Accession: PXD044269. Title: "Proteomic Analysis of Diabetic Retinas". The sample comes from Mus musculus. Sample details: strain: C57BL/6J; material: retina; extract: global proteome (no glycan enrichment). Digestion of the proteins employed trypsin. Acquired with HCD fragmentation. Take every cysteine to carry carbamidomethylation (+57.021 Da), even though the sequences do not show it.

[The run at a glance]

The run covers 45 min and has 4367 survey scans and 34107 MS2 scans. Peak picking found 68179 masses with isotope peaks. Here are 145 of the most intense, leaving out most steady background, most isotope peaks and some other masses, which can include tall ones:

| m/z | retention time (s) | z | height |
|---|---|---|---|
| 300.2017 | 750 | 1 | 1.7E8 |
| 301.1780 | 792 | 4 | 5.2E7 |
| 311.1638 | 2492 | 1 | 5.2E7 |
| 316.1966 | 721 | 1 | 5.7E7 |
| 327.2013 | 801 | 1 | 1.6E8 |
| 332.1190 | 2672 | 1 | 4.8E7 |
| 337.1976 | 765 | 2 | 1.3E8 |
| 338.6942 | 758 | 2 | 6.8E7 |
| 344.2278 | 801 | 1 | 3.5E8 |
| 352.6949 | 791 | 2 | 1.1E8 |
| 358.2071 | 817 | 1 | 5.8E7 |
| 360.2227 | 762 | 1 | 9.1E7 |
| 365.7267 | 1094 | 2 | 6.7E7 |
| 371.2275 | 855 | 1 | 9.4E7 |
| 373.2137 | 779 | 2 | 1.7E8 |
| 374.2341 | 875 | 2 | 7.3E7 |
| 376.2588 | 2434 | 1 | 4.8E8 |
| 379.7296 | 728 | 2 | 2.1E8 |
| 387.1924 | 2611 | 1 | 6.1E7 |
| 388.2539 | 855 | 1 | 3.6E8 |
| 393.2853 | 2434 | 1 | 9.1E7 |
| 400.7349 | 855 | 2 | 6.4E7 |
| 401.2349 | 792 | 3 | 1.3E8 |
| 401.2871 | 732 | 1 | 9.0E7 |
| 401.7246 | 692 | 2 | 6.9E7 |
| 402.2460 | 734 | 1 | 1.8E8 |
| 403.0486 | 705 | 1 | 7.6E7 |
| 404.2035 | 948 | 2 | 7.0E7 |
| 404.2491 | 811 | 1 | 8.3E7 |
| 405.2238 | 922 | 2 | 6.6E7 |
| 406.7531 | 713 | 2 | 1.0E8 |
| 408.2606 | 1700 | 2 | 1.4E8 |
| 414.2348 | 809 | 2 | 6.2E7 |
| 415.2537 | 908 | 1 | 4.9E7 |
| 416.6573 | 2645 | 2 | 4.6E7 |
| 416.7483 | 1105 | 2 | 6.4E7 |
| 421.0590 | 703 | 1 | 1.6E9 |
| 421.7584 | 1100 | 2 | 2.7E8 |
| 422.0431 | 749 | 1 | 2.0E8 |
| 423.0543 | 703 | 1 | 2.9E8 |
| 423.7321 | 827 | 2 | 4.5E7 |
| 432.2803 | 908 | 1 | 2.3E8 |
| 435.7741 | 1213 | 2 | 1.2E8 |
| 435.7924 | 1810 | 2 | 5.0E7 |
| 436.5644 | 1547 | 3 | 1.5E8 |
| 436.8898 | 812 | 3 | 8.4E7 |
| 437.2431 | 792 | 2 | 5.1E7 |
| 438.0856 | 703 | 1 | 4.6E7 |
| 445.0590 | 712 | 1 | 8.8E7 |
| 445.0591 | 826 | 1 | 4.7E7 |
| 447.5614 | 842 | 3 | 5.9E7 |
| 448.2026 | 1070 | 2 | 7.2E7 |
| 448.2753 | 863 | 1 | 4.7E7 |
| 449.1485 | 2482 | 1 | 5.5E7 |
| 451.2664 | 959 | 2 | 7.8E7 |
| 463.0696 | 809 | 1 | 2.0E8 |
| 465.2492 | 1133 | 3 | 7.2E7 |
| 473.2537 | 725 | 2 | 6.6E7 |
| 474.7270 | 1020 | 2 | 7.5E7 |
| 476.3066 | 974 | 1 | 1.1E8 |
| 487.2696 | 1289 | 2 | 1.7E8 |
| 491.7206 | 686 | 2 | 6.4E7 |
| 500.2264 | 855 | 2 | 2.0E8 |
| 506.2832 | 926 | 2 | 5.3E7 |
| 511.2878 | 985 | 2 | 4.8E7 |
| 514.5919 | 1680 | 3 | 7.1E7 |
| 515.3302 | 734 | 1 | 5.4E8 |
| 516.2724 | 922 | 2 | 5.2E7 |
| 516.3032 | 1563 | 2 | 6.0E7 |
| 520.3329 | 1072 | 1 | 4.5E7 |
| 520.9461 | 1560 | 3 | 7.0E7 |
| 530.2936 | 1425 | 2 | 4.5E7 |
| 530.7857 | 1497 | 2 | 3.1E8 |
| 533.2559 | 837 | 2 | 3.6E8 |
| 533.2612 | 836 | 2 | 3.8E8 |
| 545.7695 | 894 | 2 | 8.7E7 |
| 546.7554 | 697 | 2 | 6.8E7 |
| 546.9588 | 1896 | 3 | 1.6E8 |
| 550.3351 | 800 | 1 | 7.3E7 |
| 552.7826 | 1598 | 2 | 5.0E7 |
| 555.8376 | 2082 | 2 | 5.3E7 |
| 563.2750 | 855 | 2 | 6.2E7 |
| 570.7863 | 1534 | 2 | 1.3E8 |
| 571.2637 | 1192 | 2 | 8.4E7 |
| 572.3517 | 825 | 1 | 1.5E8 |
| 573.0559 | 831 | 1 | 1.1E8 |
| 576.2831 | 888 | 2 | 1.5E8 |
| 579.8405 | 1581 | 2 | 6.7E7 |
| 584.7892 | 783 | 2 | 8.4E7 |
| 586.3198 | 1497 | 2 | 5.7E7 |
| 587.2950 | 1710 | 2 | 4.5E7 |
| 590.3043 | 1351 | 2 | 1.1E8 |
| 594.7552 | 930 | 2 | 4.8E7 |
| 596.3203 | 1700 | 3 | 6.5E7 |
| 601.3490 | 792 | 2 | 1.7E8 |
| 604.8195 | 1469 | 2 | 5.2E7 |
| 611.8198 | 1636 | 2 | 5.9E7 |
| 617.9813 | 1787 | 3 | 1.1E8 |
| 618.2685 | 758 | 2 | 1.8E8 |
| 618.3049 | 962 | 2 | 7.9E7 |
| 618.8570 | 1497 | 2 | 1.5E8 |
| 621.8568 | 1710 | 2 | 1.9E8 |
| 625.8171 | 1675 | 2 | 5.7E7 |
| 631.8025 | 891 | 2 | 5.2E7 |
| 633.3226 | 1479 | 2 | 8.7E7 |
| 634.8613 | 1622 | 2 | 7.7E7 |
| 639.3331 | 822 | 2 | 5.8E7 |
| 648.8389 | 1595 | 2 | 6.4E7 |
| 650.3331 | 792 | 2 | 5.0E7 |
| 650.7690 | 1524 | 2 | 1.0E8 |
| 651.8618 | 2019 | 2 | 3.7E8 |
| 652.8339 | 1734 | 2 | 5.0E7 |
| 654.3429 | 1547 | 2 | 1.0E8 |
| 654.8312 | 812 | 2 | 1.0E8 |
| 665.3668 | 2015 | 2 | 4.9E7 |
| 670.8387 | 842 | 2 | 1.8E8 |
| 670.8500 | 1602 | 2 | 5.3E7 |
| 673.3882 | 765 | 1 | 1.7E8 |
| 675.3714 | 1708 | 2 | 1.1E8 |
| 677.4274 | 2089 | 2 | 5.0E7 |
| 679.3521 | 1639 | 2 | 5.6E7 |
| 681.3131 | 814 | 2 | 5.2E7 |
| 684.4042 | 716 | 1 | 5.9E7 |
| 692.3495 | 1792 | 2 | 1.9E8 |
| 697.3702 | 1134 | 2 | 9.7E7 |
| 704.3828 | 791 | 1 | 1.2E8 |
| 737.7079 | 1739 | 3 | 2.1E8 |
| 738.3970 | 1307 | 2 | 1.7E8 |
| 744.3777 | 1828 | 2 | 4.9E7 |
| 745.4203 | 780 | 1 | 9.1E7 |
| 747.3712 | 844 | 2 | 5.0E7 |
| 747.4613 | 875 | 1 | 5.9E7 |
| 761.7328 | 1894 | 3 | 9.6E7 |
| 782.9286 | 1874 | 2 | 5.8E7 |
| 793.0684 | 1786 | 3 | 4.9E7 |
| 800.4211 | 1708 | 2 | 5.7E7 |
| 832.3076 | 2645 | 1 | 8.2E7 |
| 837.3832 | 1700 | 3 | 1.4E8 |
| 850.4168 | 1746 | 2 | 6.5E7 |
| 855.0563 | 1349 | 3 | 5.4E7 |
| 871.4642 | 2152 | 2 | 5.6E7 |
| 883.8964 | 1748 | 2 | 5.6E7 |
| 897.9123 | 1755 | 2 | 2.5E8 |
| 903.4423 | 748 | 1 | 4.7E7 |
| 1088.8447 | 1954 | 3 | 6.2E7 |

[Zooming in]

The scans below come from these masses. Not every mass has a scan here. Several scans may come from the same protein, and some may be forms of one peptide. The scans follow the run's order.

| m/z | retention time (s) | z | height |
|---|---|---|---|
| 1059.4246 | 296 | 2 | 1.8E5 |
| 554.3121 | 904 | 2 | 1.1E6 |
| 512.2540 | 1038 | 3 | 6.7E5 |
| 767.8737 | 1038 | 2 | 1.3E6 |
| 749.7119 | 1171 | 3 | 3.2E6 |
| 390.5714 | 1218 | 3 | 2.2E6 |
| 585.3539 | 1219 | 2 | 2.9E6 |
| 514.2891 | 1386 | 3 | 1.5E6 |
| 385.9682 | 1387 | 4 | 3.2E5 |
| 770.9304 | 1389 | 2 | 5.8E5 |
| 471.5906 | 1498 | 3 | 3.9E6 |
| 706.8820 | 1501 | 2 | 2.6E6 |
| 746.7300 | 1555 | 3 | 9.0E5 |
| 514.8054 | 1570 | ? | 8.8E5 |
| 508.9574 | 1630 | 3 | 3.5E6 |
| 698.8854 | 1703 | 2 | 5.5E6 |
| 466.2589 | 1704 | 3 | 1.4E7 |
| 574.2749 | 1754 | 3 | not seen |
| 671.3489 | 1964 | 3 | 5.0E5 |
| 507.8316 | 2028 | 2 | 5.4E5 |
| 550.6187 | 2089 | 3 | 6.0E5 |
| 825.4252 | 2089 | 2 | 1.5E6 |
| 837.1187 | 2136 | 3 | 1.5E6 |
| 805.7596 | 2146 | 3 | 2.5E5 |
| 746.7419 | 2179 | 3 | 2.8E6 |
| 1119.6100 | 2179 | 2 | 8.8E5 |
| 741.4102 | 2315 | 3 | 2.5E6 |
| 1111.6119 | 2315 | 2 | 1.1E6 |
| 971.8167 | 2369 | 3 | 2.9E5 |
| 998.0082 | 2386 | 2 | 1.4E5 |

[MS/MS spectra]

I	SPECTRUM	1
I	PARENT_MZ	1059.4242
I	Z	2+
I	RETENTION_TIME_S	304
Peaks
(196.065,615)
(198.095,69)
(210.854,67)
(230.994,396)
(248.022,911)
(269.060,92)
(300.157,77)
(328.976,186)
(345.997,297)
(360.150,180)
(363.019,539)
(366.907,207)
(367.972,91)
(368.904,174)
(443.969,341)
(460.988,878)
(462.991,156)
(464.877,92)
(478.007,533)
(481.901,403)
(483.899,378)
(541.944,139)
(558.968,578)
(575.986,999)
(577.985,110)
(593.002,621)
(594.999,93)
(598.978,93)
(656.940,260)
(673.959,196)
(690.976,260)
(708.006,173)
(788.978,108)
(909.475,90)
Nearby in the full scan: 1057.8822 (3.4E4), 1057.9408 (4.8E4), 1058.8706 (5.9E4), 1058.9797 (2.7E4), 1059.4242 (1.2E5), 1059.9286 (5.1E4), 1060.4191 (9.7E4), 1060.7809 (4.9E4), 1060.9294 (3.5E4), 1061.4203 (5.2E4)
Candidate peptides: not identified

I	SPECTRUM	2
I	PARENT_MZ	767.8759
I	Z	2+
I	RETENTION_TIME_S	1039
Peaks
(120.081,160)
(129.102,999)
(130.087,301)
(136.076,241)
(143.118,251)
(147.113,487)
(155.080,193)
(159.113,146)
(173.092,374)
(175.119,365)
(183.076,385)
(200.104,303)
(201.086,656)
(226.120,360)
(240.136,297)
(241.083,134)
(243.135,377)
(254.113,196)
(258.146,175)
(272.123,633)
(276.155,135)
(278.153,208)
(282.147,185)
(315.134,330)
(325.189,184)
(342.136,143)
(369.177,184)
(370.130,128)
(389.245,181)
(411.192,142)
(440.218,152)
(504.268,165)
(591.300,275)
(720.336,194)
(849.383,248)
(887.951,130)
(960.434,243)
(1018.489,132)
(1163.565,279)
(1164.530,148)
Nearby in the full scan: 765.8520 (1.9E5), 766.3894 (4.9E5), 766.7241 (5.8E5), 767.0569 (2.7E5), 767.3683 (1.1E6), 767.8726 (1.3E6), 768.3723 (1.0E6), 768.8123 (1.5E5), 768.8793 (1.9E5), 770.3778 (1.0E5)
Candidate peptides:
* EAAVSVQEESDLEK selected as M+1 (probable, 90%)
Source protein: Cytoplasmic dynein 1 intermediate chain 2 (Dync1i2, O88487)
Fragment matches: 129.102 [y1-H2O+] | 130.087 [y1-NH3+] | 147.113 [y1+] | 173.092 [a2+] | 183.076 [b2-H2O+] | 201.086 [b2+] | 243.135 [internal-LE] | 254.113 [b3-H2O+] | 258.146 [y2-H2O+] | 272.123 [b3+] | 276.155 [y2+] | 389.245 [y3+] | 440.218 [b5-H2O+] | 504.268 [y4+] | 591.300 [y5+] | 720.336 [y6+] | 849.383 [y7+] | 960.434 [y8-NH3+] | 1163.565 [y10+]

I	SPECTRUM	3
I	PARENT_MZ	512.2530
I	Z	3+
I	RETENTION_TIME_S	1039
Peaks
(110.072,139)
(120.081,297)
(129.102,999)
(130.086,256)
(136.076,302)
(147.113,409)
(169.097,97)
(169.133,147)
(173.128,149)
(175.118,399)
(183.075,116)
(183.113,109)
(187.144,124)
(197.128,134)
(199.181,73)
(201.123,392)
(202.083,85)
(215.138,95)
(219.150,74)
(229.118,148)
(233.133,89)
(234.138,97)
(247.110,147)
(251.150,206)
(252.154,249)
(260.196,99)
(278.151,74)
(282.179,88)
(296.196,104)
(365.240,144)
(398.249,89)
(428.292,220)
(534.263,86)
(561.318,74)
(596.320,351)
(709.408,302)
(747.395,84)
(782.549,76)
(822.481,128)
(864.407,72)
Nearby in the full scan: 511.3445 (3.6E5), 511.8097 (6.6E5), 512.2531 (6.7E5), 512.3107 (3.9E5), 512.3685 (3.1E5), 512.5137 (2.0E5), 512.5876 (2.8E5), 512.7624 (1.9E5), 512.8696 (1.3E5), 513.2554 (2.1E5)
Candidate peptides:
* AQDLDKTQDELMK (probable, 90%)
Source protein: Band 4.1-like protein 3 (Epb41l3, Q9WV92)
Fragment matches: 129.102 [y1-H2O+] | 130.086 [y1-NH3+] | 147.113 [y1+] | 183.075 [b2-NH3+] | 278.151 [y2+] | 864.407 [y7+]

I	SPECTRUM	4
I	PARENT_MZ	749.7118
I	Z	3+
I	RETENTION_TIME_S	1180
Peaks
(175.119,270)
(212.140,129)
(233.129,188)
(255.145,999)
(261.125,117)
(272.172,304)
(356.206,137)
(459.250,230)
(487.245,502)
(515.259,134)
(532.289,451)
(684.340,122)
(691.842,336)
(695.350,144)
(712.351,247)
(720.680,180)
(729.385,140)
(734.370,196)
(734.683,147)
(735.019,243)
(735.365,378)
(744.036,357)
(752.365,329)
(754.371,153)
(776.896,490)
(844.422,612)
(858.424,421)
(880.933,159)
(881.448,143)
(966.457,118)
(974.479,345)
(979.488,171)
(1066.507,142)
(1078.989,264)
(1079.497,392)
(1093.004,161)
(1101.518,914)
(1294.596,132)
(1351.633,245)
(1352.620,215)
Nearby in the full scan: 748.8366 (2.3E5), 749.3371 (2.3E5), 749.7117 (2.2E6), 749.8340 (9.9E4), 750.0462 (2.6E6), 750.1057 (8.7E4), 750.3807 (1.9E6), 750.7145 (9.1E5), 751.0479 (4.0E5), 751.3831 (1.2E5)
Candidate peptides:
* LQNVEVNVGQNATFQCIAGGK (uncertain, 60%)
Source protein: Receptor-type tyrosine-protein phosphatase T (Ptprt, Q99M80), if the peptide is right
Fragment matches: 744.036 [precursor-NH3+++] | 1294.596 [y12+] | 1351.633 [y13+]

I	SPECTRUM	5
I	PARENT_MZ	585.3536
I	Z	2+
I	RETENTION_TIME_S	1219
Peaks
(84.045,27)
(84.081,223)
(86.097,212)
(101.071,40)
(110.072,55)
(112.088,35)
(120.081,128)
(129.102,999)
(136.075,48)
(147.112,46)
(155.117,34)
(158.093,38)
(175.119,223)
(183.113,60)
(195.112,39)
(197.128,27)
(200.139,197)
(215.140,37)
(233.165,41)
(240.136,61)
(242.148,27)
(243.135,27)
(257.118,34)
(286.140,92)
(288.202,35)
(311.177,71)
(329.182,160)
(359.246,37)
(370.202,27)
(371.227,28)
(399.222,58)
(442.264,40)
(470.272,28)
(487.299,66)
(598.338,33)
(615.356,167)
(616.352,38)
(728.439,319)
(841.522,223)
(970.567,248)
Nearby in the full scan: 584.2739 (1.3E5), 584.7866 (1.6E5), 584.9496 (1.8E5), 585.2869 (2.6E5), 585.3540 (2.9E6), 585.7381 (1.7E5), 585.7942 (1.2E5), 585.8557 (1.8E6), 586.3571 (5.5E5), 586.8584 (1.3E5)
Candidate peptides:
* AKEILQQALR (secure, 99%)
Source protein: Retinol-binding protein 3 (Rbp3, P49194)
Fragment matches: 84.045 [immonium E-H2O] | 84.081 [immonium K-NH3] | 86.097 [immonium L/I] | 101.071 [immonium Q] | 112.088 [immonium R-NH3] | 158.093 [y1-NH3+] | 175.119 [y1+] | 183.113 [b2-NH3+] | 200.139 [b2+] | 215.140 [internal-EI-CO] | 242.148 [internal-LQ] | 243.135 [internal-EI] | 288.202 [y2+] | 329.182 [b3+] | 371.227 [internal-KEI] | 442.264 [b4+] | 470.272 [y4-NH3+] | 487.299 [y4+] | 615.356 [y5+] | 728.439 [y6+] | 841.522 [y7+] | 970.567 [y8+]

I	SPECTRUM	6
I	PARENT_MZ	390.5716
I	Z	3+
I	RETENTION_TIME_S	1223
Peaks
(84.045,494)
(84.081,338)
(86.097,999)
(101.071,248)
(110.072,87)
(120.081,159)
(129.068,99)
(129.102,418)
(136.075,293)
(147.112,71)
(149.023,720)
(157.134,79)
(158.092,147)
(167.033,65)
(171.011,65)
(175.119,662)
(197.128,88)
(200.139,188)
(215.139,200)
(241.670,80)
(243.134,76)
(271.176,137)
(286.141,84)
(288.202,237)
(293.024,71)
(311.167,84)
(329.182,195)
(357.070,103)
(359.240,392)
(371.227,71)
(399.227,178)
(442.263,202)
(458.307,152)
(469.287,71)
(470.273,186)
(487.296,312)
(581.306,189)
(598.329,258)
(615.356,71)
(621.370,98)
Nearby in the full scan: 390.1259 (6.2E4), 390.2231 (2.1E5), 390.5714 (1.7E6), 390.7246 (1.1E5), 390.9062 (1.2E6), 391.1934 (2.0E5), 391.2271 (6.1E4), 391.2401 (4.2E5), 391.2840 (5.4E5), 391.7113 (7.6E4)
The same neutral mass as scan 5, in a different charge state and at about the same time. Recurring here: scan 5's b2+, b3+, b4+, y1+, y2+, y4+ and y5+.
Candidate peptides:
* AKEILQQALR (secure, 99%)
Source protein: Retinol-binding protein 3 (Rbp3, P49194)
Fragment matches: 84.045 [immonium E-H2O] | 84.081 [immonium K-NH3] | 86.097 [immonium L/I] | 101.071 [immonium Q] | 158.092 [y1-NH3+] | 175.119 [y1+] | 200.139 [b2+] | 215.139 [internal-EI-CO] | 243.134 [internal-EI] | 271.176 [y2-NH3+] | 288.202 [y2+] | 311.167 [b3-H2O+] | 329.182 [b3+] | 359.240 [y3+] | 371.227 [internal-KEI] | 442.263 [b4+] | 469.287 [y4-H2O+] | 470.273 [y4-NH3+] | 487.296 [y4+] | 598.329 [y5-NH3+] | 615.356 [y5+]

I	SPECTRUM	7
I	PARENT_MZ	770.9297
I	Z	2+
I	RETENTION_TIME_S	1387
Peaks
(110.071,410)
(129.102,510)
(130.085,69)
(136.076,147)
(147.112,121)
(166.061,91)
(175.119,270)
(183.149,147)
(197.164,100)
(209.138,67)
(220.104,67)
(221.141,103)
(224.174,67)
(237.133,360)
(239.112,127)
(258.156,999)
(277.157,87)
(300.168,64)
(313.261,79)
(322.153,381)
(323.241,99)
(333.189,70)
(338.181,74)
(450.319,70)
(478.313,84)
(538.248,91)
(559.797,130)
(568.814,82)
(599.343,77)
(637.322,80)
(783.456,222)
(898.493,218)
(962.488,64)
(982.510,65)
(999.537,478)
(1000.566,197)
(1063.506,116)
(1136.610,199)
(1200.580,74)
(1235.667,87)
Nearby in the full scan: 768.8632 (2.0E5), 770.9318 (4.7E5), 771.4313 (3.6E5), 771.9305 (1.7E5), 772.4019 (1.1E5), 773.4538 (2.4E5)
Candidate peptides:
* KIVHTDALIIDM(ox)R (probable, 90%)
Source protein: Retinol-binding protein 3 (Rbp3, P49194)
Fragment matches: 110.071 [immonium H] | 175.119 [y1+] | 224.174 [b2-H2O+] | 258.156 [y2-CH4SO+] | 313.261 [a3+] | 322.153 [y2+] | 323.241 [b3-H2O+] | 338.181 [internal-VHT] | 450.319 [a4+] | 478.313 [b4+] | 898.493 [y8-CH4SO+] | 962.488 [y8+] | 1136.610 [y10-CH4SO+] | 1235.667 [y11-CH4SO+]

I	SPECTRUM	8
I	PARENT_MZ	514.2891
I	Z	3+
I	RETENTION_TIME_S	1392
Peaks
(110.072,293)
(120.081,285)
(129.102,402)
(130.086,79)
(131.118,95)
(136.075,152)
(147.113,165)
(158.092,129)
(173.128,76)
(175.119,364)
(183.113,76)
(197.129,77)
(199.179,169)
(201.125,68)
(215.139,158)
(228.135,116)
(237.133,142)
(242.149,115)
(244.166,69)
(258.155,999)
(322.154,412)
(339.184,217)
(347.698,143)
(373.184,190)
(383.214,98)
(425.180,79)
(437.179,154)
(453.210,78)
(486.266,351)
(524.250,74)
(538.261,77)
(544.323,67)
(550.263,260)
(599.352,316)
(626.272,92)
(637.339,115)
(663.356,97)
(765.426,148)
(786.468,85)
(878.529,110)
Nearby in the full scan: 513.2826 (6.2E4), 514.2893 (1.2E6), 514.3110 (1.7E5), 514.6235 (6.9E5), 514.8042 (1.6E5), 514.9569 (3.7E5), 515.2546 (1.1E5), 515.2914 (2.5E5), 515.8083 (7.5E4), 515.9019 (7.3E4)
Candidate peptides:
* KIVHTDALIIDM(ox)R (secure, 99%)
Source protein: Retinol-binding protein 3 (Rbp3, P49194)
Fragment matches: 110.072 [immonium H] | 158.092 [y1-NH3+] | 175.119 [y1+] | 258.155 [y2-CH4SO+] | 322.154 [y2+] | 339.184 [b6-NH3++] | 347.698 [b6++] | 373.184 [y3-CH4SO+] | 383.214 [b7++] | 425.180 [internal-HTDA] | 437.179 [y3+] | 453.210 [internal-VHTD] | 486.266 [y4-CH4SO+] | 544.323 [b10-NH3++] | 550.263 [y4+] | 599.352 [y5-CH4SO+] | 663.356 [y5+] | 765.426 [b7+]

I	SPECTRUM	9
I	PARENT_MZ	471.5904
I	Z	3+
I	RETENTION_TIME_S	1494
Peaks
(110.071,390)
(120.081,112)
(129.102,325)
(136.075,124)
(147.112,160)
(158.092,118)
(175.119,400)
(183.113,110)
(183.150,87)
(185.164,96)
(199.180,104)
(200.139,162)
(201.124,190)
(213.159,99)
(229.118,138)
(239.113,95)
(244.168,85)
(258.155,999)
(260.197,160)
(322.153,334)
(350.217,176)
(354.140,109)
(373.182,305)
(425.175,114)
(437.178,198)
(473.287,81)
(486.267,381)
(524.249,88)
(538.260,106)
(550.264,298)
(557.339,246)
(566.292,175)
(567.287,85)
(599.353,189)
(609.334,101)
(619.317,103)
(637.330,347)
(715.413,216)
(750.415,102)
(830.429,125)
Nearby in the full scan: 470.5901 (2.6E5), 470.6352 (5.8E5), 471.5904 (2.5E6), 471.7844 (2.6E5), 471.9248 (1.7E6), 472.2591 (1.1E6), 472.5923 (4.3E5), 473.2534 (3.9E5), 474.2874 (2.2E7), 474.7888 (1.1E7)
Against scan 7, this peptide measures about 128.10 Da lighter. Shared peaks include scan 7's y1+ and y2+. Shifted by that mass: scan 7's b4+ to 350.217 (b3+ here).
Candidate peptides:
* IVHTDALIIDM(ox)R (secure, 99%)
Source protein: Retinol-binding protein 3 (Rbp3, P49194)
Fragment matches: 110.071 [immonium H] | 158.092 [y1-NH3+] | 175.119 [y1+] | 185.164 [a2+] | 213.159 [b2+] | 258.155 [y2-CH4SO+] | 322.153 [y2+] | 350.217 [b3+] | 354.140 [internal-HTD] | 373.182 [y3-CH4SO+] | 425.175 [internal-HTDA] | 437.178 [y3+] | 486.267 [y4-CH4SO+] | 550.264 [y4+] | 566.292 [b5+] | 599.353 [y5-CH4SO+] | 609.334 [a6+] | 619.317 [b6-H2O+] | 637.330 [b6+] | 750.415 [b7+]

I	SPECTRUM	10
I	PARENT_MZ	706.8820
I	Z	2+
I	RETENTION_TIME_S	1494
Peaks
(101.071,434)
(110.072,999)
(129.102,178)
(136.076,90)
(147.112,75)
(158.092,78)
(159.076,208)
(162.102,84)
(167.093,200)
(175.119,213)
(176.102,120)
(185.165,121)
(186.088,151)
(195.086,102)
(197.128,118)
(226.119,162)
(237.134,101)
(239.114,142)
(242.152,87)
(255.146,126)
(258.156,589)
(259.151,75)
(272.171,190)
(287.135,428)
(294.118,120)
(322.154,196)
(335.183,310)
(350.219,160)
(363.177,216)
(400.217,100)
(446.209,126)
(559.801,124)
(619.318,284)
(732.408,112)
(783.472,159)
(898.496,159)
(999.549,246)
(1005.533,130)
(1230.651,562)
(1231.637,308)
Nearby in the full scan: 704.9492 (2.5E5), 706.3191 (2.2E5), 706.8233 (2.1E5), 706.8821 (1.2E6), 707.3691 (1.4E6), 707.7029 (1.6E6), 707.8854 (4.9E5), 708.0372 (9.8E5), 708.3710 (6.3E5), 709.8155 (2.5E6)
Same neutral mass as scan 9, in a different charge state and at about the same time. Recurring here: that scan's b3+, y1+ and y2+.
Candidate peptides:
* IVHTDALIIDM(ox)R (probable, 90%)
Source protein: Retinol-binding protein 3 (Rbp3, P49194)
Fragment matches: 110.072 [immonium H] | 158.092 [y1-NH3+] | 175.119 [y1+] | 185.165 [a2+] | 258.156 [y2-CH4SO+] | 322.154 [y2+] | 350.219 [b3+] | 619.318 [b6-H2O+] | 732.408 [b7-H2O+] | 783.472 [y7-CH4SO+] | 898.496 [y8-CH4SO+] | 999.549 [y9-CH4SO+]
Likely co-fragmented peptide: TGQLQPAGHPQSSVLPSYPR, charge 3, m/z 707.37; its peaks: 159.076 [b2+] | 272.171 [y2+] | 287.135 [b3+] | 400.217 [b4+] | 1005.533 [y9+] | 1230.651 [y11+]

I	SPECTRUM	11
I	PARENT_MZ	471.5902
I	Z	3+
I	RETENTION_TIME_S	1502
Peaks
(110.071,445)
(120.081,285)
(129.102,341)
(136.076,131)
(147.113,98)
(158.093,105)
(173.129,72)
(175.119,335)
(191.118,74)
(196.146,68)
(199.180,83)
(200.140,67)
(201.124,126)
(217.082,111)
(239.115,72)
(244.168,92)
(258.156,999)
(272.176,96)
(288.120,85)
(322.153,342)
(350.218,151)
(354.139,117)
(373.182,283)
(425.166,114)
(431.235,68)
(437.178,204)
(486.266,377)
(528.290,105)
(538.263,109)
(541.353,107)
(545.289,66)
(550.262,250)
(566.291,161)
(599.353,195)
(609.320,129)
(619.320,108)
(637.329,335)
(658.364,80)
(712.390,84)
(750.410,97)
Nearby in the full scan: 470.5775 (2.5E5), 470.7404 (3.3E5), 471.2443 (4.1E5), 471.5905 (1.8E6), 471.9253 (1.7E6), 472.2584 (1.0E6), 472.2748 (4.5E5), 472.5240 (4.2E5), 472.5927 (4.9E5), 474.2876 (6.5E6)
Same precursor as scan 9 and at about the same time. Shared peaks include scan 9's b3+, b5+, b6+, b7+, y1+, y2+, y3+ and y4+.
Candidate peptides:
* IVHTDALIIDM(ox)R (secure, 99%)
Source protein: Retinol-binding protein 3 (Rbp3, P49194)
Fragment matches: 110.071 [immonium H] | 158.093 [y1-NH3+] | 175.119 [y1+] | 258.156 [y2-CH4SO+] | 288.120 [internal-TDA] | 322.153 [y2+] | 350.218 [b3+] | 354.139 [internal-HTD] | 373.182 [y3-CH4SO+] | 437.178 [y3+] | 486.266 [y4-CH4SO+] | 550.262 [y4+] | 566.291 [b5+] | 599.353 [y5-CH4SO+] | 619.320 [b6-H2O+] | 637.329 [b6+] | 750.410 [b7+]

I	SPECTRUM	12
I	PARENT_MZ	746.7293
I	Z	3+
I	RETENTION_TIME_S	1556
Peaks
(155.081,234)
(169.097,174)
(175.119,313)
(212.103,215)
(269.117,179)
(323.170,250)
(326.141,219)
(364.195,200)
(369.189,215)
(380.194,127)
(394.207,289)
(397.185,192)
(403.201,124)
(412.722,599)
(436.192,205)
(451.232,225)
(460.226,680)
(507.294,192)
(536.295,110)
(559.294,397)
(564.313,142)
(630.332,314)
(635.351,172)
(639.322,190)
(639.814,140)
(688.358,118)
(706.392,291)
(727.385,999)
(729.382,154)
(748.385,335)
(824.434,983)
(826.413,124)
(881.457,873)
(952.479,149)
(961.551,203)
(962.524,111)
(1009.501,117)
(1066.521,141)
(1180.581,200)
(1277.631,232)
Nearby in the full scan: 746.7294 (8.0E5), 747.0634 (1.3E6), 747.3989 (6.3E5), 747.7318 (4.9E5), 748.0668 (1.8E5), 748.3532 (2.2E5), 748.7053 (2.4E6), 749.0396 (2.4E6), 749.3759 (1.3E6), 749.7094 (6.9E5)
Candidate peptides:
* GVVGPGPAAIAAPGGGGAGPPAVGGGGGR (secure, 99%)
Source protein: Oxysterol-binding protein 1 (Osbp, Q3B7Z2)
Fragment matches: 155.081 [internal-GP] | 169.097 [internal-PA] | 175.119 [y1+] | 212.103 [internal-GPG] | 323.170 [internal-PGPA] | 364.195 [y9++] | 394.207 [internal-PGPAA] | 397.185 [internal-PGGGGA] | 403.201 [y5+] | 412.722 [y10++] | 460.226 [y6+] | 507.294 [internal-PGPAAI] | 559.294 [y7+] | 564.313 [b7+] | 630.332 [y8+] | 635.351 [b8+] | 639.322 [y17++] | 706.392 [b9+] | 727.385 [y9+] | 824.434 [y10+] | 881.457 [y11+] | 961.551 [b12+] | 1180.581 [y16+] | 1277.631 [y17+]

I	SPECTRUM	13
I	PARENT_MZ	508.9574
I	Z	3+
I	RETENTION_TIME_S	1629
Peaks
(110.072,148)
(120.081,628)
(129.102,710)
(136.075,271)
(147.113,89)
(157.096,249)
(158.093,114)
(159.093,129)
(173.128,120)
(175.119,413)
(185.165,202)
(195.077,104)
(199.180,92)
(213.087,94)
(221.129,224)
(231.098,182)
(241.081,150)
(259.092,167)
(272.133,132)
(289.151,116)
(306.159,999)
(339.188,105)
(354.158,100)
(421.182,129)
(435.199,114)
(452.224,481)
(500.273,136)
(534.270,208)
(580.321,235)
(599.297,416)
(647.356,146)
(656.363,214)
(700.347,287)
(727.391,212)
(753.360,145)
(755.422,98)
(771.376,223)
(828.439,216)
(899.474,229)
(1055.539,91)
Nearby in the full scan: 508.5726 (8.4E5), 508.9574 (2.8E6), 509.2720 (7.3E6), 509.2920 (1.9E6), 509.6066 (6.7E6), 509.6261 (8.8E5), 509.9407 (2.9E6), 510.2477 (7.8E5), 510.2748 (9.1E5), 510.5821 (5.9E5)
Against scan 8, this peptide measures about 16.00 Da lighter. Recurring here: that scan's y1+. Shifted by that mass: that scan's y2+ to 306.159, y3+ to 421.182, y4+ to 534.270, y5+ to 647.356.
Candidate peptides:
* KIVHTDALIIDMR (probable, 90%)
Source protein: Retinol-binding protein 3 (Rbp3, P49194)
Fragment matches: 110.072 [immonium H] | 158.093 [y1-NH3+] | 175.119 [y1+] | 306.159 [y2+] | 339.188 [b6-NH3++] | 421.182 [y3+] | 534.270 [y4+] | 647.356 [y5+]

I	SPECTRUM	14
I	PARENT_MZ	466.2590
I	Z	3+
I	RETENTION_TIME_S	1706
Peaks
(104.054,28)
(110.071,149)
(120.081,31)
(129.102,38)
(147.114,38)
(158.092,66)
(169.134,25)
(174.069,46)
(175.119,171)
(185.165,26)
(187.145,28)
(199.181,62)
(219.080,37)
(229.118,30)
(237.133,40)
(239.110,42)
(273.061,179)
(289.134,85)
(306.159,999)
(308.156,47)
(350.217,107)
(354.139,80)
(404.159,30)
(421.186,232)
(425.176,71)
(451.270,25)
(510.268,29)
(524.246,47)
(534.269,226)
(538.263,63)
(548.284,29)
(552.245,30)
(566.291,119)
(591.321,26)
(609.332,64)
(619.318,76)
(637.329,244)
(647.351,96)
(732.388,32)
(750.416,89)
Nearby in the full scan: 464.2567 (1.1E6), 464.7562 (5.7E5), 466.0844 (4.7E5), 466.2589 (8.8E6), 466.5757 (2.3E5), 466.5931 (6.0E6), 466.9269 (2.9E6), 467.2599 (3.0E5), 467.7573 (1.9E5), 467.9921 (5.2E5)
Against scan 11, this peptide measures about 15.99 Da lighter. Shared peaks include that scan's b3+, b5+, b6+, b7+ and y1+. Shifted by that mass: scan 11's y2+ to 306.159, y3+ to 421.186, y4+ to 534.269.
Candidate peptides:
* IVHTDALIIDMR (secure, 99%)
Source protein: Retinol-binding protein 3 (Rbp3, P49194)
Fragment matches: 104.054 [immonium M] | 110.071 [immonium H] | 158.092 [y1-NH3+] | 175.119 [y1+] | 185.165 [a2+] | 229.118 [internal-ID] | 237.133 [internal-VH] | 289.134 [y2-NH3+] | 306.159 [y2+] | 350.217 [b3+] | 354.139 [internal-HTD] | 404.159 [y3-NH3+] | 421.186 [y3+] | 425.176 [internal-HTDA] | 451.270 [b4+] | 534.269 [y4+] | 548.284 [b5-H2O+] | 566.291 [b5+] | 609.332 [a6+] | 619.318 [b6-H2O+] | 637.329 [b6+] | 647.351 [y5+] | 750.416 [b7+]

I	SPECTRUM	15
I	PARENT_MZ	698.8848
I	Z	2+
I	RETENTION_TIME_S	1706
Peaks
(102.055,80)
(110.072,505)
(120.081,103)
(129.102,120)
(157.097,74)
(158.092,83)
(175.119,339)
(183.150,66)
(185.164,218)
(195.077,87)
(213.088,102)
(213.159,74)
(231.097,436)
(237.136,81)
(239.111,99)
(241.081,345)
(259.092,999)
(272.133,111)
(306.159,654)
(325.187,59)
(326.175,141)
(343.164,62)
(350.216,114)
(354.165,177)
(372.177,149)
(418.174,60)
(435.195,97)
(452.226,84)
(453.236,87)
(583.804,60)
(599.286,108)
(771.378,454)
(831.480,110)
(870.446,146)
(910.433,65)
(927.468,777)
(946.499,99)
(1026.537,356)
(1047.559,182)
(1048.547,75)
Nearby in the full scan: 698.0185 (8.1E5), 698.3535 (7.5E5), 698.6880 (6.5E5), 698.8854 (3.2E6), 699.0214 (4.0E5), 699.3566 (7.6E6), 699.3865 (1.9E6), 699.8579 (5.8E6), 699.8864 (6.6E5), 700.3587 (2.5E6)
The same neutral mass as scan 14, at another charge and at about the same time. Recurring here: scan 14's b3+, y1+ and y2+.
Candidate peptides:
* IVHTDALIIDMR (secure, 99%)
Source protein: Retinol-binding protein 3 (Rbp3, P49194)
Fragment matches: 110.072 [immonium H] | 158.092 [y1-NH3+] | 175.119 [y1+] | 185.164 [a2+] | 213.159 [b2+] | 306.159 [y2+] | 350.216 [b3+] | 583.804 [y10-H2O++] | 831.480 [y7+] | 946.499 [y8+] | 1047.559 [y9+]
Likely co-fragmented peptide: EEIVGVATFYNR, charge 2, m/z 699.36; its peaks: 259.092 [b2+] | 372.177 [b3+] | 452.226 [y3+] | 771.378 [y6+] | 870.446 [y7+] | 927.468 [y8+] | 1026.537 [y9+]

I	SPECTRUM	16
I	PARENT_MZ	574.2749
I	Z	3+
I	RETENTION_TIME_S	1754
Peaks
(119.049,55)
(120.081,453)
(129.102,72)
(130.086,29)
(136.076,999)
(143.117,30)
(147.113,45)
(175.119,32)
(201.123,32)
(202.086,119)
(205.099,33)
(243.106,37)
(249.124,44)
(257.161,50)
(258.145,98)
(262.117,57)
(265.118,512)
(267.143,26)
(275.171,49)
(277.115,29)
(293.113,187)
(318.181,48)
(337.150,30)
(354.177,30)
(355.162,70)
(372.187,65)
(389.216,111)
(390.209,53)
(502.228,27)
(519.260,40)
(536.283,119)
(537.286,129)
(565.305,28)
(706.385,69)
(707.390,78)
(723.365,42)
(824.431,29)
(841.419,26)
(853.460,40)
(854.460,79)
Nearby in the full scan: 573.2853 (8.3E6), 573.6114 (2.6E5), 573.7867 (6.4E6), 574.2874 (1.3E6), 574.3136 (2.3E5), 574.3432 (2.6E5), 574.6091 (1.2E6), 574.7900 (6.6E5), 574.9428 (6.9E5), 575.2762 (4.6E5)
Candidate peptides:
* YETDIGAFTWGPHAR (probable, 90%)
Source protein: Amphiphysin (Amph, A0A668KM31)
Fragment matches: 120.081 [immonium F] | 136.076 [immonium Y] | 175.119 [y1+] | 249.124 [internal-FT] | 265.118 [a2+] | 293.113 [b2+] | 537.286 [y5+] | 723.365 [y6+] | 824.431 [y7+]
Likely co-fragmented peptide: YEFGIFNQK, charge 2, m/z 573.29; its peaks: 147.113 [y1+] | 275.171 [y2+] | 389.216 [y3+] | 536.283 [y4+] | 706.385 [y6+] | 853.460 [y7+]

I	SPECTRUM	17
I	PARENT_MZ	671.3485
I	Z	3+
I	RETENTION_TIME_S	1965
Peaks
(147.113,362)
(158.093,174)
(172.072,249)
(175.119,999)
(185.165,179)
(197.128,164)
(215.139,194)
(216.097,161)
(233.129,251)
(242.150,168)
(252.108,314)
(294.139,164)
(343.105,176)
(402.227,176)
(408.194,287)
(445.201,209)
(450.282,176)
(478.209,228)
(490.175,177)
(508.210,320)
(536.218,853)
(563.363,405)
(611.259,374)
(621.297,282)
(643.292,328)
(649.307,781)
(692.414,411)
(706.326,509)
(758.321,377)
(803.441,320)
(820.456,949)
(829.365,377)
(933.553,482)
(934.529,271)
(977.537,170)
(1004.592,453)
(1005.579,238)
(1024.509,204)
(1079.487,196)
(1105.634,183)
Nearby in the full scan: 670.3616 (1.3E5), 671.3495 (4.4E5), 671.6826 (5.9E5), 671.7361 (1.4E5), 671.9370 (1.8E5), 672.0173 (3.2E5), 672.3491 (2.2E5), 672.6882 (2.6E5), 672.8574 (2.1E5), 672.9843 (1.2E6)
Candidate peptides:
* QLEPEFYTALFQEVGLK (probable, 90%)
Source protein: Ral GTPase-activating protein subunit beta (Ralgapb, Q8BQZ4)
Fragment matches: 147.113 [y1+] | 242.150 [b2+] | 803.441 [y7-NH3+] | 820.456 [y7+] | 933.553 [y8+] | 1004.592 [y9+] | 1079.487 [b9+] | 1105.634 [y10+]

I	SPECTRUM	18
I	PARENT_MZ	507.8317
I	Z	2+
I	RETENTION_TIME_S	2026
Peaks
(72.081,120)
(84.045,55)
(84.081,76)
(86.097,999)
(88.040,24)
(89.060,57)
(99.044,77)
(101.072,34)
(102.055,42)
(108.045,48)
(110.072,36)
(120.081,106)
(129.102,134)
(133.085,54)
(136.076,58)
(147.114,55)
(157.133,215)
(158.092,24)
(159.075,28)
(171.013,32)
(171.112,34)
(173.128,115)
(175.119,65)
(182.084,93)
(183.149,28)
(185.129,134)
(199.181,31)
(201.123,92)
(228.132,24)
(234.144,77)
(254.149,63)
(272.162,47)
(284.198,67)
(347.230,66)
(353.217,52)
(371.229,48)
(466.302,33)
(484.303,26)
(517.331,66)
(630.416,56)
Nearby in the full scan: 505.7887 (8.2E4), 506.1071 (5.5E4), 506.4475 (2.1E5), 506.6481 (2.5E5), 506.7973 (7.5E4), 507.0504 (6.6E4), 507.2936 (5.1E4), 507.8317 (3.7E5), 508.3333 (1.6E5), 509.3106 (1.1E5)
Candidate peptides:
* IASLLGLLSK (secure, 99%)
Source protein: Integrator complex subunit 4 (Ints4, Q8CIM8)
Fragment matches: 84.081 [immonium K-NH3] | 86.097 [immonium L/I] | 129.102 [y1-H2O+] | 147.114 [y1+] | 157.133 [a2+] | 159.075 [internal-AS] | 171.112 [internal-LG] | 173.128 [internal-SL-CO] | 185.129 [b2+] | 201.123 [internal-SL] | 234.144 [y2+] | 254.149 [b3-H2O+] | 272.162 [b3+] | 284.198 [internal-LLG] | 347.230 [y3+] | 371.229 [internal-SLLG] | 517.331 [y5+] | 630.416 [y6+]

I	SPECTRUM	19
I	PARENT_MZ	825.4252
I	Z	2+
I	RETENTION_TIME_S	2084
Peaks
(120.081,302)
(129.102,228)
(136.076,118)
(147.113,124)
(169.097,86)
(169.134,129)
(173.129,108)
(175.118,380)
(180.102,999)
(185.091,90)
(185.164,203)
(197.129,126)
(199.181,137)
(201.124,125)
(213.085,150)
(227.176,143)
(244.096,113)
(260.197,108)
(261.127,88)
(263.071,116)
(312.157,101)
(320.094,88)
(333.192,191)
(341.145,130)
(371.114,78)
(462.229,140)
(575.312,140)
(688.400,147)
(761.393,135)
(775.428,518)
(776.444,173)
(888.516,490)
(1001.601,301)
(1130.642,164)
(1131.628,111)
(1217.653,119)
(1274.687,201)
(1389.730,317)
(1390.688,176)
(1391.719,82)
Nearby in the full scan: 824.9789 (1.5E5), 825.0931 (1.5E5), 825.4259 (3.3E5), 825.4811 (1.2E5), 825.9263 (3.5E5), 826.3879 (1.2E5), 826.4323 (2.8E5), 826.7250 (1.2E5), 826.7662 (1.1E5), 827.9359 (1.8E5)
Candidate peptides:
* LM(ox)DGSEILSLLESAR (secure, 99%)
Source protein: Band 4.1-like protein 3 (Epb41l3, Q9WV92)
Fragment matches: 173.129 [internal-LS-CO] | 175.118 [y1+] | 197.129 [b2-CH4SO+] | 199.181 [internal-IL-CO] | 201.124 [internal-LS] | 227.176 [internal-IL] | 261.127 [b2+] | 263.071 [internal-M(ox)D] | 312.157 [b3-CH4SO+] | 333.192 [y3+] | 462.229 [y4+] | 575.312 [y5+] | 688.400 [y6+] | 775.428 [y7+] | 888.516 [y8+] | 1001.601 [y9+] | 1130.642 [y10+] | 1217.653 [y11+] | 1274.687 [y12+] | 1389.730 [y13+]

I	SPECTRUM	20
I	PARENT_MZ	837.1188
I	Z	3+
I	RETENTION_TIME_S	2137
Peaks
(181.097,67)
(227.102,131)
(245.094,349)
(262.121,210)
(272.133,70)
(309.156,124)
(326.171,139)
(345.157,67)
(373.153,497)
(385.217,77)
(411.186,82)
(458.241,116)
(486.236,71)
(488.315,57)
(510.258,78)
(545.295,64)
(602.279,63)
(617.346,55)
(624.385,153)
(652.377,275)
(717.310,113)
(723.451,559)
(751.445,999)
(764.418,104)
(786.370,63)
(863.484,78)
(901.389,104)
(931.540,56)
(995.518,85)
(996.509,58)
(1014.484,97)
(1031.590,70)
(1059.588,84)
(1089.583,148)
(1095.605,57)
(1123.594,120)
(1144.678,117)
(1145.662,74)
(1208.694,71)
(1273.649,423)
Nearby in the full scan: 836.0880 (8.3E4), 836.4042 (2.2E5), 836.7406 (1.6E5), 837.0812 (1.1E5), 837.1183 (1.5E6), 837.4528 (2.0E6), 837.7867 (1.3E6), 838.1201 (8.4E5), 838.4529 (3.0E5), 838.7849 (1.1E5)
Candidate peptides:
* DRIPGIVPM(ox)QIPSPEVFEDLIK (secure, 99%)
Source protein: Retinol-binding protein 3 (Rbp3, P49194)
Fragment matches: 227.102 [internal-PE] | 245.094 [internal-PM(ox)] | 272.133 [b2+] | 326.171 [internal-PEV] | 373.153 [internal-PM(ox)Q] | 385.217 [b3+] | 411.186 [internal-PSPE] | 486.236 [internal-PM(ox)QI] | 510.258 [internal-PSPEV] | 545.295 [y9++] | 602.279 [internal-PEVFE] | 617.346 [y5+] | 624.385 [a6+] | 652.377 [b6+] | 717.310 [internal-PEVFED] | 723.451 [a7+] | 751.445 [b7+] | 764.418 [y6+] | 863.484 [y7+] | 931.540 [b9-CH4SO+] | 1059.588 [b10-CH4SO+] | 1089.583 [y9+] | 1123.594 [b10+] | 1273.649 [y11+]

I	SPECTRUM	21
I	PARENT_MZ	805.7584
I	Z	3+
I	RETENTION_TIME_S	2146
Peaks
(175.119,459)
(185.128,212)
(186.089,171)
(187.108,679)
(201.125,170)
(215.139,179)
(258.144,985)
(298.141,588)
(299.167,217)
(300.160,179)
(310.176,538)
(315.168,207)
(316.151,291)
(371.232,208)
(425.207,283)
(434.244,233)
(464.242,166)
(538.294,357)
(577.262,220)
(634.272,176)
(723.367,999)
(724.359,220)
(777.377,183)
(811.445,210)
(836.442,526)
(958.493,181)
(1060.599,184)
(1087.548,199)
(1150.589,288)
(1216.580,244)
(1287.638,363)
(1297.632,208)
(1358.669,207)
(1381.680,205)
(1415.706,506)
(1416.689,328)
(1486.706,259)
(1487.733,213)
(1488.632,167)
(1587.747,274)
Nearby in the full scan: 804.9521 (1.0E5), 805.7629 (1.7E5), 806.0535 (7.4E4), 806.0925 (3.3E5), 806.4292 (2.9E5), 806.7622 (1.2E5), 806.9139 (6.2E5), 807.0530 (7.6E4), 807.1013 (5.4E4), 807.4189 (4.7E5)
Candidate peptides:
* SVAILTSGVTAGAAEEFTYIMKR (probable, 90%)
Source protein: Retinol-binding protein 3 (Rbp3, P49194)
Fragment matches: 175.119 [y1+] | 187.108 [b2+] | 258.144 [b3+] | 371.232 [b4+] | 811.445 [y6+] | 1087.548 [y8+] | 1216.580 [y9+] | 1287.638 [y10+] | 1358.669 [y11+] | 1415.706 [y12+]

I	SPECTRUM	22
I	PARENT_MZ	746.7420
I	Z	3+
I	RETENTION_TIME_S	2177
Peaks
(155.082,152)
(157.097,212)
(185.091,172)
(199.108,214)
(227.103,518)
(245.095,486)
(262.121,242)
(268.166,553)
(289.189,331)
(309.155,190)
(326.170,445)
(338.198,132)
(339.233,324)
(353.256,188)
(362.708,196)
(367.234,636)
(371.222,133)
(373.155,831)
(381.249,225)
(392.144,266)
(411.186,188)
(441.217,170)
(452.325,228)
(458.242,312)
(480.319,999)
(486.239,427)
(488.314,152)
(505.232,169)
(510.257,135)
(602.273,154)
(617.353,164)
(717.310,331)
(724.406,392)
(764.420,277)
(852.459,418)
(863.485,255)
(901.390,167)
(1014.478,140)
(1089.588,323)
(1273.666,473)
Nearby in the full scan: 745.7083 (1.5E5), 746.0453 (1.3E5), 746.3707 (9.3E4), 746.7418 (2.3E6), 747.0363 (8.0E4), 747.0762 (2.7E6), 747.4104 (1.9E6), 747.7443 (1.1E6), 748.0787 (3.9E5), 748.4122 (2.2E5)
Relative to scan 20, the neutral mass is about 271.13 Da lighter. Shared peaks include that scan's y5+, y6+, y7+, y9+ and y11+. Shifted by that mass: that scan's b6+ to 381.249 (b4+ here), b7+ to 480.319 (b5+ here), b10+ to 852.459 (b8+ here).
Candidate peptides:
* IPGIVPM(ox)QIPSPEVFEDLIK (secure, 99%)
Source protein: Retinol-binding protein 3 (Rbp3, P49194)
Fragment matches: 268.166 [b3+] | 326.170 [internal-PEV] | 353.256 [a4+] | 367.234 [internal-PGIV] | 373.155 [internal-PM(ox)Q] | 381.249 [b4+] | 392.144 [internal-FED] | 411.186 [internal-PSPE] | 452.325 [a5+] | 480.319 [b5+] | 486.239 [internal-PM(ox)QI] | 505.232 [internal-EVFE] | 510.257 [internal-PSPEV] | 617.353 [y5+] | 717.310 [internal-PEVFED] | 724.406 [b7+] | 764.420 [y6+] | 852.459 [b8+] | 863.485 [y7+] | 1089.588 [y9+] | 1273.666 [y11+]

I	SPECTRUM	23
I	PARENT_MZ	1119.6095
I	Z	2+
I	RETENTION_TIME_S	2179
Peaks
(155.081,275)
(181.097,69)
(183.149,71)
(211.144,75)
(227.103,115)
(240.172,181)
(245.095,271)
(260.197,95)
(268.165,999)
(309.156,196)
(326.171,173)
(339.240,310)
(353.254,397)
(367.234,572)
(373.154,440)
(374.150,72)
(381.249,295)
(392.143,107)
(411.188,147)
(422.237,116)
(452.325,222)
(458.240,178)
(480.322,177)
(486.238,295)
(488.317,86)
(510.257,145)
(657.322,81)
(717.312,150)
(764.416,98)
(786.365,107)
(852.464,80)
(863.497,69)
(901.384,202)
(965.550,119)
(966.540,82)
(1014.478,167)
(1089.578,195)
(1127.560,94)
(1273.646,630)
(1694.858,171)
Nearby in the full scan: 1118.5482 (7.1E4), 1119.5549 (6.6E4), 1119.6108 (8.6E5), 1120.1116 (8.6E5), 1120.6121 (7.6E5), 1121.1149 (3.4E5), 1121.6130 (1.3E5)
The same neutral mass as scan 22, in a different charge state and at about the same time. Shared peaks include scan 22's b3+, b4+, b5+, b8+, y6+, y7+, y9+ and y11+.
Candidate peptides:
* IPGIVPM(ox)QIPSPEVFEDLIK (secure, 99%)
Source protein: Retinol-binding protein 3 (Rbp3, P49194)
Fragment matches: 183.149 [a2+] | 211.144 [b2+] | 240.172 [a3+] | 260.197 [y2+] | 268.165 [b3+] | 326.171 [internal-PEV] | 353.254 [a4+] | 367.234 [internal-PGIV] | 373.154 [internal-PM(ox)Q] | 381.249 [b4+] | 392.143 [internal-FED] | 411.188 [internal-PSPE] | 452.325 [a5+] | 480.322 [b5+] | 486.238 [internal-PM(ox)QI] | 510.257 [internal-PSPEV] | 657.322 [internal-PSPEVF] | 717.312 [internal-PEVFED] | 764.416 [y6+] | 852.464 [b8+] | 863.497 [y7+] | 965.550 [b9+] | 1089.578 [y9+] | 1273.646 [y11+]

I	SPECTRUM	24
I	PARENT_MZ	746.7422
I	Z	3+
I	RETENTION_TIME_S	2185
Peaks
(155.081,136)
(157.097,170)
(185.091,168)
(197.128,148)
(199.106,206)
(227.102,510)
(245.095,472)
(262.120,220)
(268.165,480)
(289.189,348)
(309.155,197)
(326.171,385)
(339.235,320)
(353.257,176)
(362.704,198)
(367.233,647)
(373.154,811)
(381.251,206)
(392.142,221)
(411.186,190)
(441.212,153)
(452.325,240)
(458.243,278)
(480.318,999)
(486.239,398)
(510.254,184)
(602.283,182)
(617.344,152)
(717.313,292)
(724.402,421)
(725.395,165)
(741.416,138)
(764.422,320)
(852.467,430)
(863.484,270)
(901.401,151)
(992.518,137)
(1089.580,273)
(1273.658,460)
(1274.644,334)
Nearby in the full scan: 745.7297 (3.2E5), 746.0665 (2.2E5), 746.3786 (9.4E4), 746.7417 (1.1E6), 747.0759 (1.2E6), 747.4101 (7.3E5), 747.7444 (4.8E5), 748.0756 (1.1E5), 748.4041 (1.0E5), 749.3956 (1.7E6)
Same neutral mass as scan 23, at another charge and at about the same time. Shared peaks include that scan's b3+, b4+, b5+, b8+, y6+, y7+, y9+ and y11+.
Candidate peptides:
* IPGIVPM(ox)QIPSPEVFEDLIK (secure, 99%)
Source protein: Retinol-binding protein 3 (Rbp3, P49194)
Fragment matches: 268.165 [b3+] | 326.171 [internal-PEV] | 353.257 [a4+] | 367.233 [internal-PGIV] | 373.154 [internal-PM(ox)Q] | 381.251 [b4+] | 392.142 [internal-FED] | 411.186 [internal-PSPE] | 452.325 [a5+] | 480.318 [b5+] | 486.239 [internal-PM(ox)QI] | 510.254 [internal-PSPEV] | 602.283 [internal-PEVFE] | 617.344 [y5+] | 724.402 [b7+] | 764.422 [y6+] | 852.467 [b8+] | 863.484 [y7+] | 992.518 [y8+] | 1089.580 [y9+] | 1273.658 [y11+]

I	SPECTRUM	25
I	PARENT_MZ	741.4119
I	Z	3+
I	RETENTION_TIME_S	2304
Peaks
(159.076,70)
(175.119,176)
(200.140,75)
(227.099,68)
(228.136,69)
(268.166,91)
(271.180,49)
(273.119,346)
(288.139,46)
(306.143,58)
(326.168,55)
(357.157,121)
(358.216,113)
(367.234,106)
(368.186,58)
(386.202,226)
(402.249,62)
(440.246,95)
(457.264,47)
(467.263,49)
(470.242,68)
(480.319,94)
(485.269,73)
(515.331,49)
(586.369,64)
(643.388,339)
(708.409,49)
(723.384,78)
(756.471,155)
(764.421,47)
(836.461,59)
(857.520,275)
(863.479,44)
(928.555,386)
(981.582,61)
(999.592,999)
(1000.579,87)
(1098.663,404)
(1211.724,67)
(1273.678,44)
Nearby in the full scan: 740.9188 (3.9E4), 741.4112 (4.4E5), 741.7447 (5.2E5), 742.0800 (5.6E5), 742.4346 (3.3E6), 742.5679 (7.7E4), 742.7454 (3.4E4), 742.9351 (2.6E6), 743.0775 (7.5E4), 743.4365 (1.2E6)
Relative to scan 22, the neutral mass is about 15.99 Da lighter. The peaks in common include that scan's b3+, b5+, y6+, y7+ and y11+. Moved by the same mass: that scan's b7+ to 708.409, b8+ to 836.461.
Candidate peptides:
* IPGIVPMQIPSPEVFEDLIK (probable, 90%)
Source protein: Retinol-binding protein 3 (Rbp3, P49194)
Fragment matches: 268.166 [b3+] | 480.319 [b5+] | 708.409 [b7+] | 764.421 [y6+] | 836.461 [b8+] | 863.479 [y7+] | 1273.678 [y11+]

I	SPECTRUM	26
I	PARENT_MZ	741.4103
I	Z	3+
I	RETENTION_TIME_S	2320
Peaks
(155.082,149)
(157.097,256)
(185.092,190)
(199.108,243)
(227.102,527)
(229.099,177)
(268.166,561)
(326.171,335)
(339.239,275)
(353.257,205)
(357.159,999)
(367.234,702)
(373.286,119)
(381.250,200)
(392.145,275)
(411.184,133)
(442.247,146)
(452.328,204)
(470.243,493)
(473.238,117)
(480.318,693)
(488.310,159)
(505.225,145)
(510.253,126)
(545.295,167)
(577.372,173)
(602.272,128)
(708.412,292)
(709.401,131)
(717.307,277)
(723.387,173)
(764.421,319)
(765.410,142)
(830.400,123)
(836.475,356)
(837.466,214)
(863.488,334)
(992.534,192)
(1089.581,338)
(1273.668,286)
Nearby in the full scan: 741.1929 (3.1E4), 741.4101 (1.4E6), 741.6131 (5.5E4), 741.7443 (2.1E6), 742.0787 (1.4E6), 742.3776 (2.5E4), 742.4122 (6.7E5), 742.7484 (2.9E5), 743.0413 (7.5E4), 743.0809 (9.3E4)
The same precursor as scan 25 and at about the same time. Recurring here: scan 25's b3+, b5+, b7+, b8+, y6+, y7+ and y11+.
Candidate peptides:
* IPGIVPMQIPSPEVFEDLIK (secure, 99%)
Source protein: Retinol-binding protein 3 (Rbp3, P49194)
Fragment matches: 268.166 [b3+] | 326.171 [internal-PEV] | 353.257 [a4+] | 357.159 [internal-PMQ] | 367.234 [internal-PGIV] | 381.250 [b4+] | 392.145 [internal-FED] | 411.184 [internal-PSPE] | 470.243 [internal-PMQI] | 473.238 [internal-PEVF] | 480.318 [b5+] | 488.310 [y4+] | 510.253 [internal-PSPEV] | 545.295 [y9++] | 577.372 [b6+] | 708.412 [b7+] | 717.307 [internal-PEVFED] | 764.421 [y6+] | 836.475 [b8+] | 863.488 [y7+] | 992.534 [y8+] | 1089.581 [y9+] | 1273.668 [y11+]

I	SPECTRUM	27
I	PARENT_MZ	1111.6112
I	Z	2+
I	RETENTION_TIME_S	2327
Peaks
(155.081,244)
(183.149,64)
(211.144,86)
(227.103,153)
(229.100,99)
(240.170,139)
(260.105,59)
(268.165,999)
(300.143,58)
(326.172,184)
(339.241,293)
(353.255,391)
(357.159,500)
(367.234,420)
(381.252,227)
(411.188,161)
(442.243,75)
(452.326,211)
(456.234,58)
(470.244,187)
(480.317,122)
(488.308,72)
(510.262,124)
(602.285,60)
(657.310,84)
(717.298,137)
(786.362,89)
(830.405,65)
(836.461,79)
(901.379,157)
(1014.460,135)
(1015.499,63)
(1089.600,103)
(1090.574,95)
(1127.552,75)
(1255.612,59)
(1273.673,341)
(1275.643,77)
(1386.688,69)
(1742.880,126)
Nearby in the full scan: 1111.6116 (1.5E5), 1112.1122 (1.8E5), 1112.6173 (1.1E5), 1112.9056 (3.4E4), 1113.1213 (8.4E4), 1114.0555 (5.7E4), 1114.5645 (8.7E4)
The same neutral mass as scan 26, in a different charge state and at about the same time. Shared peaks include that scan's b3+, b4+, b5+, b8+, y4+, y9+ and y11+.
Candidate peptides:
* IPGIVPMQIPSPEVFEDLIK (probable, 90%)
Source protein: Retinol-binding protein 3 (Rbp3, P49194)
Fragment matches: 183.149 [a2+] | 211.144 [b2+] | 240.170 [a3+] | 268.165 [b3+] | 326.172 [internal-PEV] | 353.255 [a4+] | 357.159 [internal-PMQ] | 367.234 [internal-PGIV] | 381.252 [b4+] | 411.188 [internal-PSPE] | 452.326 [a5+] | 470.244 [internal-PMQI] | 480.317 [b5+] | 488.308 [y4+] | 602.285 [internal-PEVFE] | 836.461 [b8+] | 1089.600 [y9+] | 1273.673 [y11+] | 1742.880 [y15+]

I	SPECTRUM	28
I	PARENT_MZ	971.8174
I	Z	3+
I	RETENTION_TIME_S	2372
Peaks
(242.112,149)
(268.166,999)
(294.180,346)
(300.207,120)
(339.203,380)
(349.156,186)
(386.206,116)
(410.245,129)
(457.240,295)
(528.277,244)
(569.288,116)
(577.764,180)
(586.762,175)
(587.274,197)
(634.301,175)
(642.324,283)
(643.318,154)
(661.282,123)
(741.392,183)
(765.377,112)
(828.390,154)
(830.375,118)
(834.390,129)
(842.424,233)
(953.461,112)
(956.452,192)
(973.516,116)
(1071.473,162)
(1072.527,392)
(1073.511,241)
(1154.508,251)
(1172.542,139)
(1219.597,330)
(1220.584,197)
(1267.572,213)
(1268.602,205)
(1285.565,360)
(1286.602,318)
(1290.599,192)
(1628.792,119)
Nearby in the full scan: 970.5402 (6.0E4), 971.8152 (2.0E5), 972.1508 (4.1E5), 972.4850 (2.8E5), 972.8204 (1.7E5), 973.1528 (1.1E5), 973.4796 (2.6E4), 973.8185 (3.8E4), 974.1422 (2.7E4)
Candidate peptides:
* GPSPLTM(ox)GAQDTLPVAAAFTETVNAYFK (probable, 90%)
Source protein: SH3-containing GRB2-like protein 3-interacting protein 1 (Sgip1, Q8VD37)
Fragment matches: 242.112 [b3+] | 268.166 [internal-PVA] | 294.180 [y2+] | 339.203 [internal-PVAA] | 457.240 [y3+] | 528.277 [y4+] | 642.324 [y5+] | 741.392 [y6+] | 828.390 [b9+] | 953.461 [y8-H2O+] | 956.452 [b10+] | 1071.473 [b11+] | 1072.527 [y9+] | 1154.508 [b12-H2O+] | 1219.597 [y10+]

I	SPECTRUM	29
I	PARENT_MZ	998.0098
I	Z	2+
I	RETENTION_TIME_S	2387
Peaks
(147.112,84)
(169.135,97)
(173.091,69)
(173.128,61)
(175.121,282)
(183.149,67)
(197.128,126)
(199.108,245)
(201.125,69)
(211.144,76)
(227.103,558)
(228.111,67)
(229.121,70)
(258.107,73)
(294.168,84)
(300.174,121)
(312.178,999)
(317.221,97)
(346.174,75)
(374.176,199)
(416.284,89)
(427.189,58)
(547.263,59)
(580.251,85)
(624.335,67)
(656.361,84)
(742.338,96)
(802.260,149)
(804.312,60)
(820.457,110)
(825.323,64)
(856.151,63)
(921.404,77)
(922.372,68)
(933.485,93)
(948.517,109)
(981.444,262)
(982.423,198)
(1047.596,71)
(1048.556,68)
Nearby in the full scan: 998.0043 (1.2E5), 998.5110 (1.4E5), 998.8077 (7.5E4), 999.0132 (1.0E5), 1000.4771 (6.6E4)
Candidate peptides:
* (pyro)-QLEPEFYTALFQEVGLK (probable, 90%)
Source protein: Ral GTPase-activating protein subunit beta (Ralgapb, Q8BQZ4)
Fragment matches: 147.112 [y1+] | 197.128 [a2+] | 317.221 [y3+] | 416.284 [y4+] | 580.251 [b5+] | 656.361 [y6-NH3+] | 820.457 [y7+] | 933.485 [y16-H2O++]

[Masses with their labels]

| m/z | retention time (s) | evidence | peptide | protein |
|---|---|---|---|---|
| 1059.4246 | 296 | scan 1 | no label | - |
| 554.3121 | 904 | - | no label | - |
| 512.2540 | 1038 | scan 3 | AQDLDKTQDELMK | Epb41l3 |
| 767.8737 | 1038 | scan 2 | EAAVSVQEESDLEK selected as M+1 | Dync1i2 |
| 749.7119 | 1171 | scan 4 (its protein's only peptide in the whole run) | LQNVEVNVGQNATFQCIAGGK (uncertain) | Ptprt, if the peptide is right (rests on one peptide) |
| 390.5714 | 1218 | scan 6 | AKEILQQALR | Rbp3 |
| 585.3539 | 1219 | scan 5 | AKEILQQALR | Rbp3 |
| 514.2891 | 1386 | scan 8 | KIVHTDALIIDM(ox)R | Rbp3 |
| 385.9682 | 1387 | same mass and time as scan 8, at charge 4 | KIVHTDALIIDM(ox)R | Rbp3 |
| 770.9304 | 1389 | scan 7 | KIVHTDALIIDM(ox)R | Rbp3 |
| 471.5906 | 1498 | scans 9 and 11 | IVHTDALIIDM(ox)R | Rbp3 |
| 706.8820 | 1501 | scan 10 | IVHTDALIIDM(ox)R | Rbp3 |
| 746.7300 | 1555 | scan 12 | GVVGPGPAAIAAPGGGGAGPPAVGGGGGR | Osbp |
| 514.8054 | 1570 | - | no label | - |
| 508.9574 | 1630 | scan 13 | KIVHTDALIIDMR | Rbp3 |
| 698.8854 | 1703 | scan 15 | IVHTDALIIDMR | Rbp3 |
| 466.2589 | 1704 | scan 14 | IVHTDALIIDMR | Rbp3 |
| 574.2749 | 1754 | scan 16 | YETDIGAFTWGPHAR | Amph |
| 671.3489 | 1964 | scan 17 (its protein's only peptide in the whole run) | QLEPEFYTALFQEVGLK | Ralgapb (rests on one peptide) |
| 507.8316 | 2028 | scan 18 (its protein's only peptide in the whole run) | IASLLGLLSK | Ints4 (rests on one peptide) |
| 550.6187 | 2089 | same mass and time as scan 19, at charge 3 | LM(ox)DGSEILSLLESAR | Epb41l3 |
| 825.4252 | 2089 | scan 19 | LM(ox)DGSEILSLLESAR | Epb41l3 |
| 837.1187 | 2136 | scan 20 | DRIPGIVPM(ox)QIPSPEVFEDLIK | Rbp3 |
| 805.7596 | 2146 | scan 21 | SVAILTSGVTAGAAEEFTYIMKR | Rbp3 |
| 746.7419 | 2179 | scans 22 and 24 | IPGIVPM(ox)QIPSPEVFEDLIK | Rbp3 |
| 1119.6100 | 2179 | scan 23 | IPGIVPM(ox)QIPSPEVFEDLIK | Rbp3 |
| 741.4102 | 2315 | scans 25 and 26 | IPGIVPMQIPSPEVFEDLIK | Rbp3 |
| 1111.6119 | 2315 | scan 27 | IPGIVPMQIPSPEVFEDLIK | Rbp3 |
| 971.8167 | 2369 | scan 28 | GPSPLTM(ox)GAQDTLPVAAAFTETVNAYFK | Sgip1 |
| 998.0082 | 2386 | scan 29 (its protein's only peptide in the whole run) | (pyro)-QLEPEFYTALFQEVGLK | Ralgapb (rests on one peptide) |

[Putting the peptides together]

- Scans 3 and 19: 2 peptides of Band 4.1-like protein 3 (Epb41l3, Q9WV92). These scans cover residues 557-569 and 631-645 of its 929 residues.
- Scans 5, 6, 7, 8, 9, 10, 11, 13, 14, 15, 20, 21, 22, 23, 24, 25, 26 and 27: 6 peptides of Retinol-binding protein 3 (Rbp3, P49194). These scans cover residues 1007-1028, 1068-1080, 1136-1158 and 1224-1233 of its 1234 residues.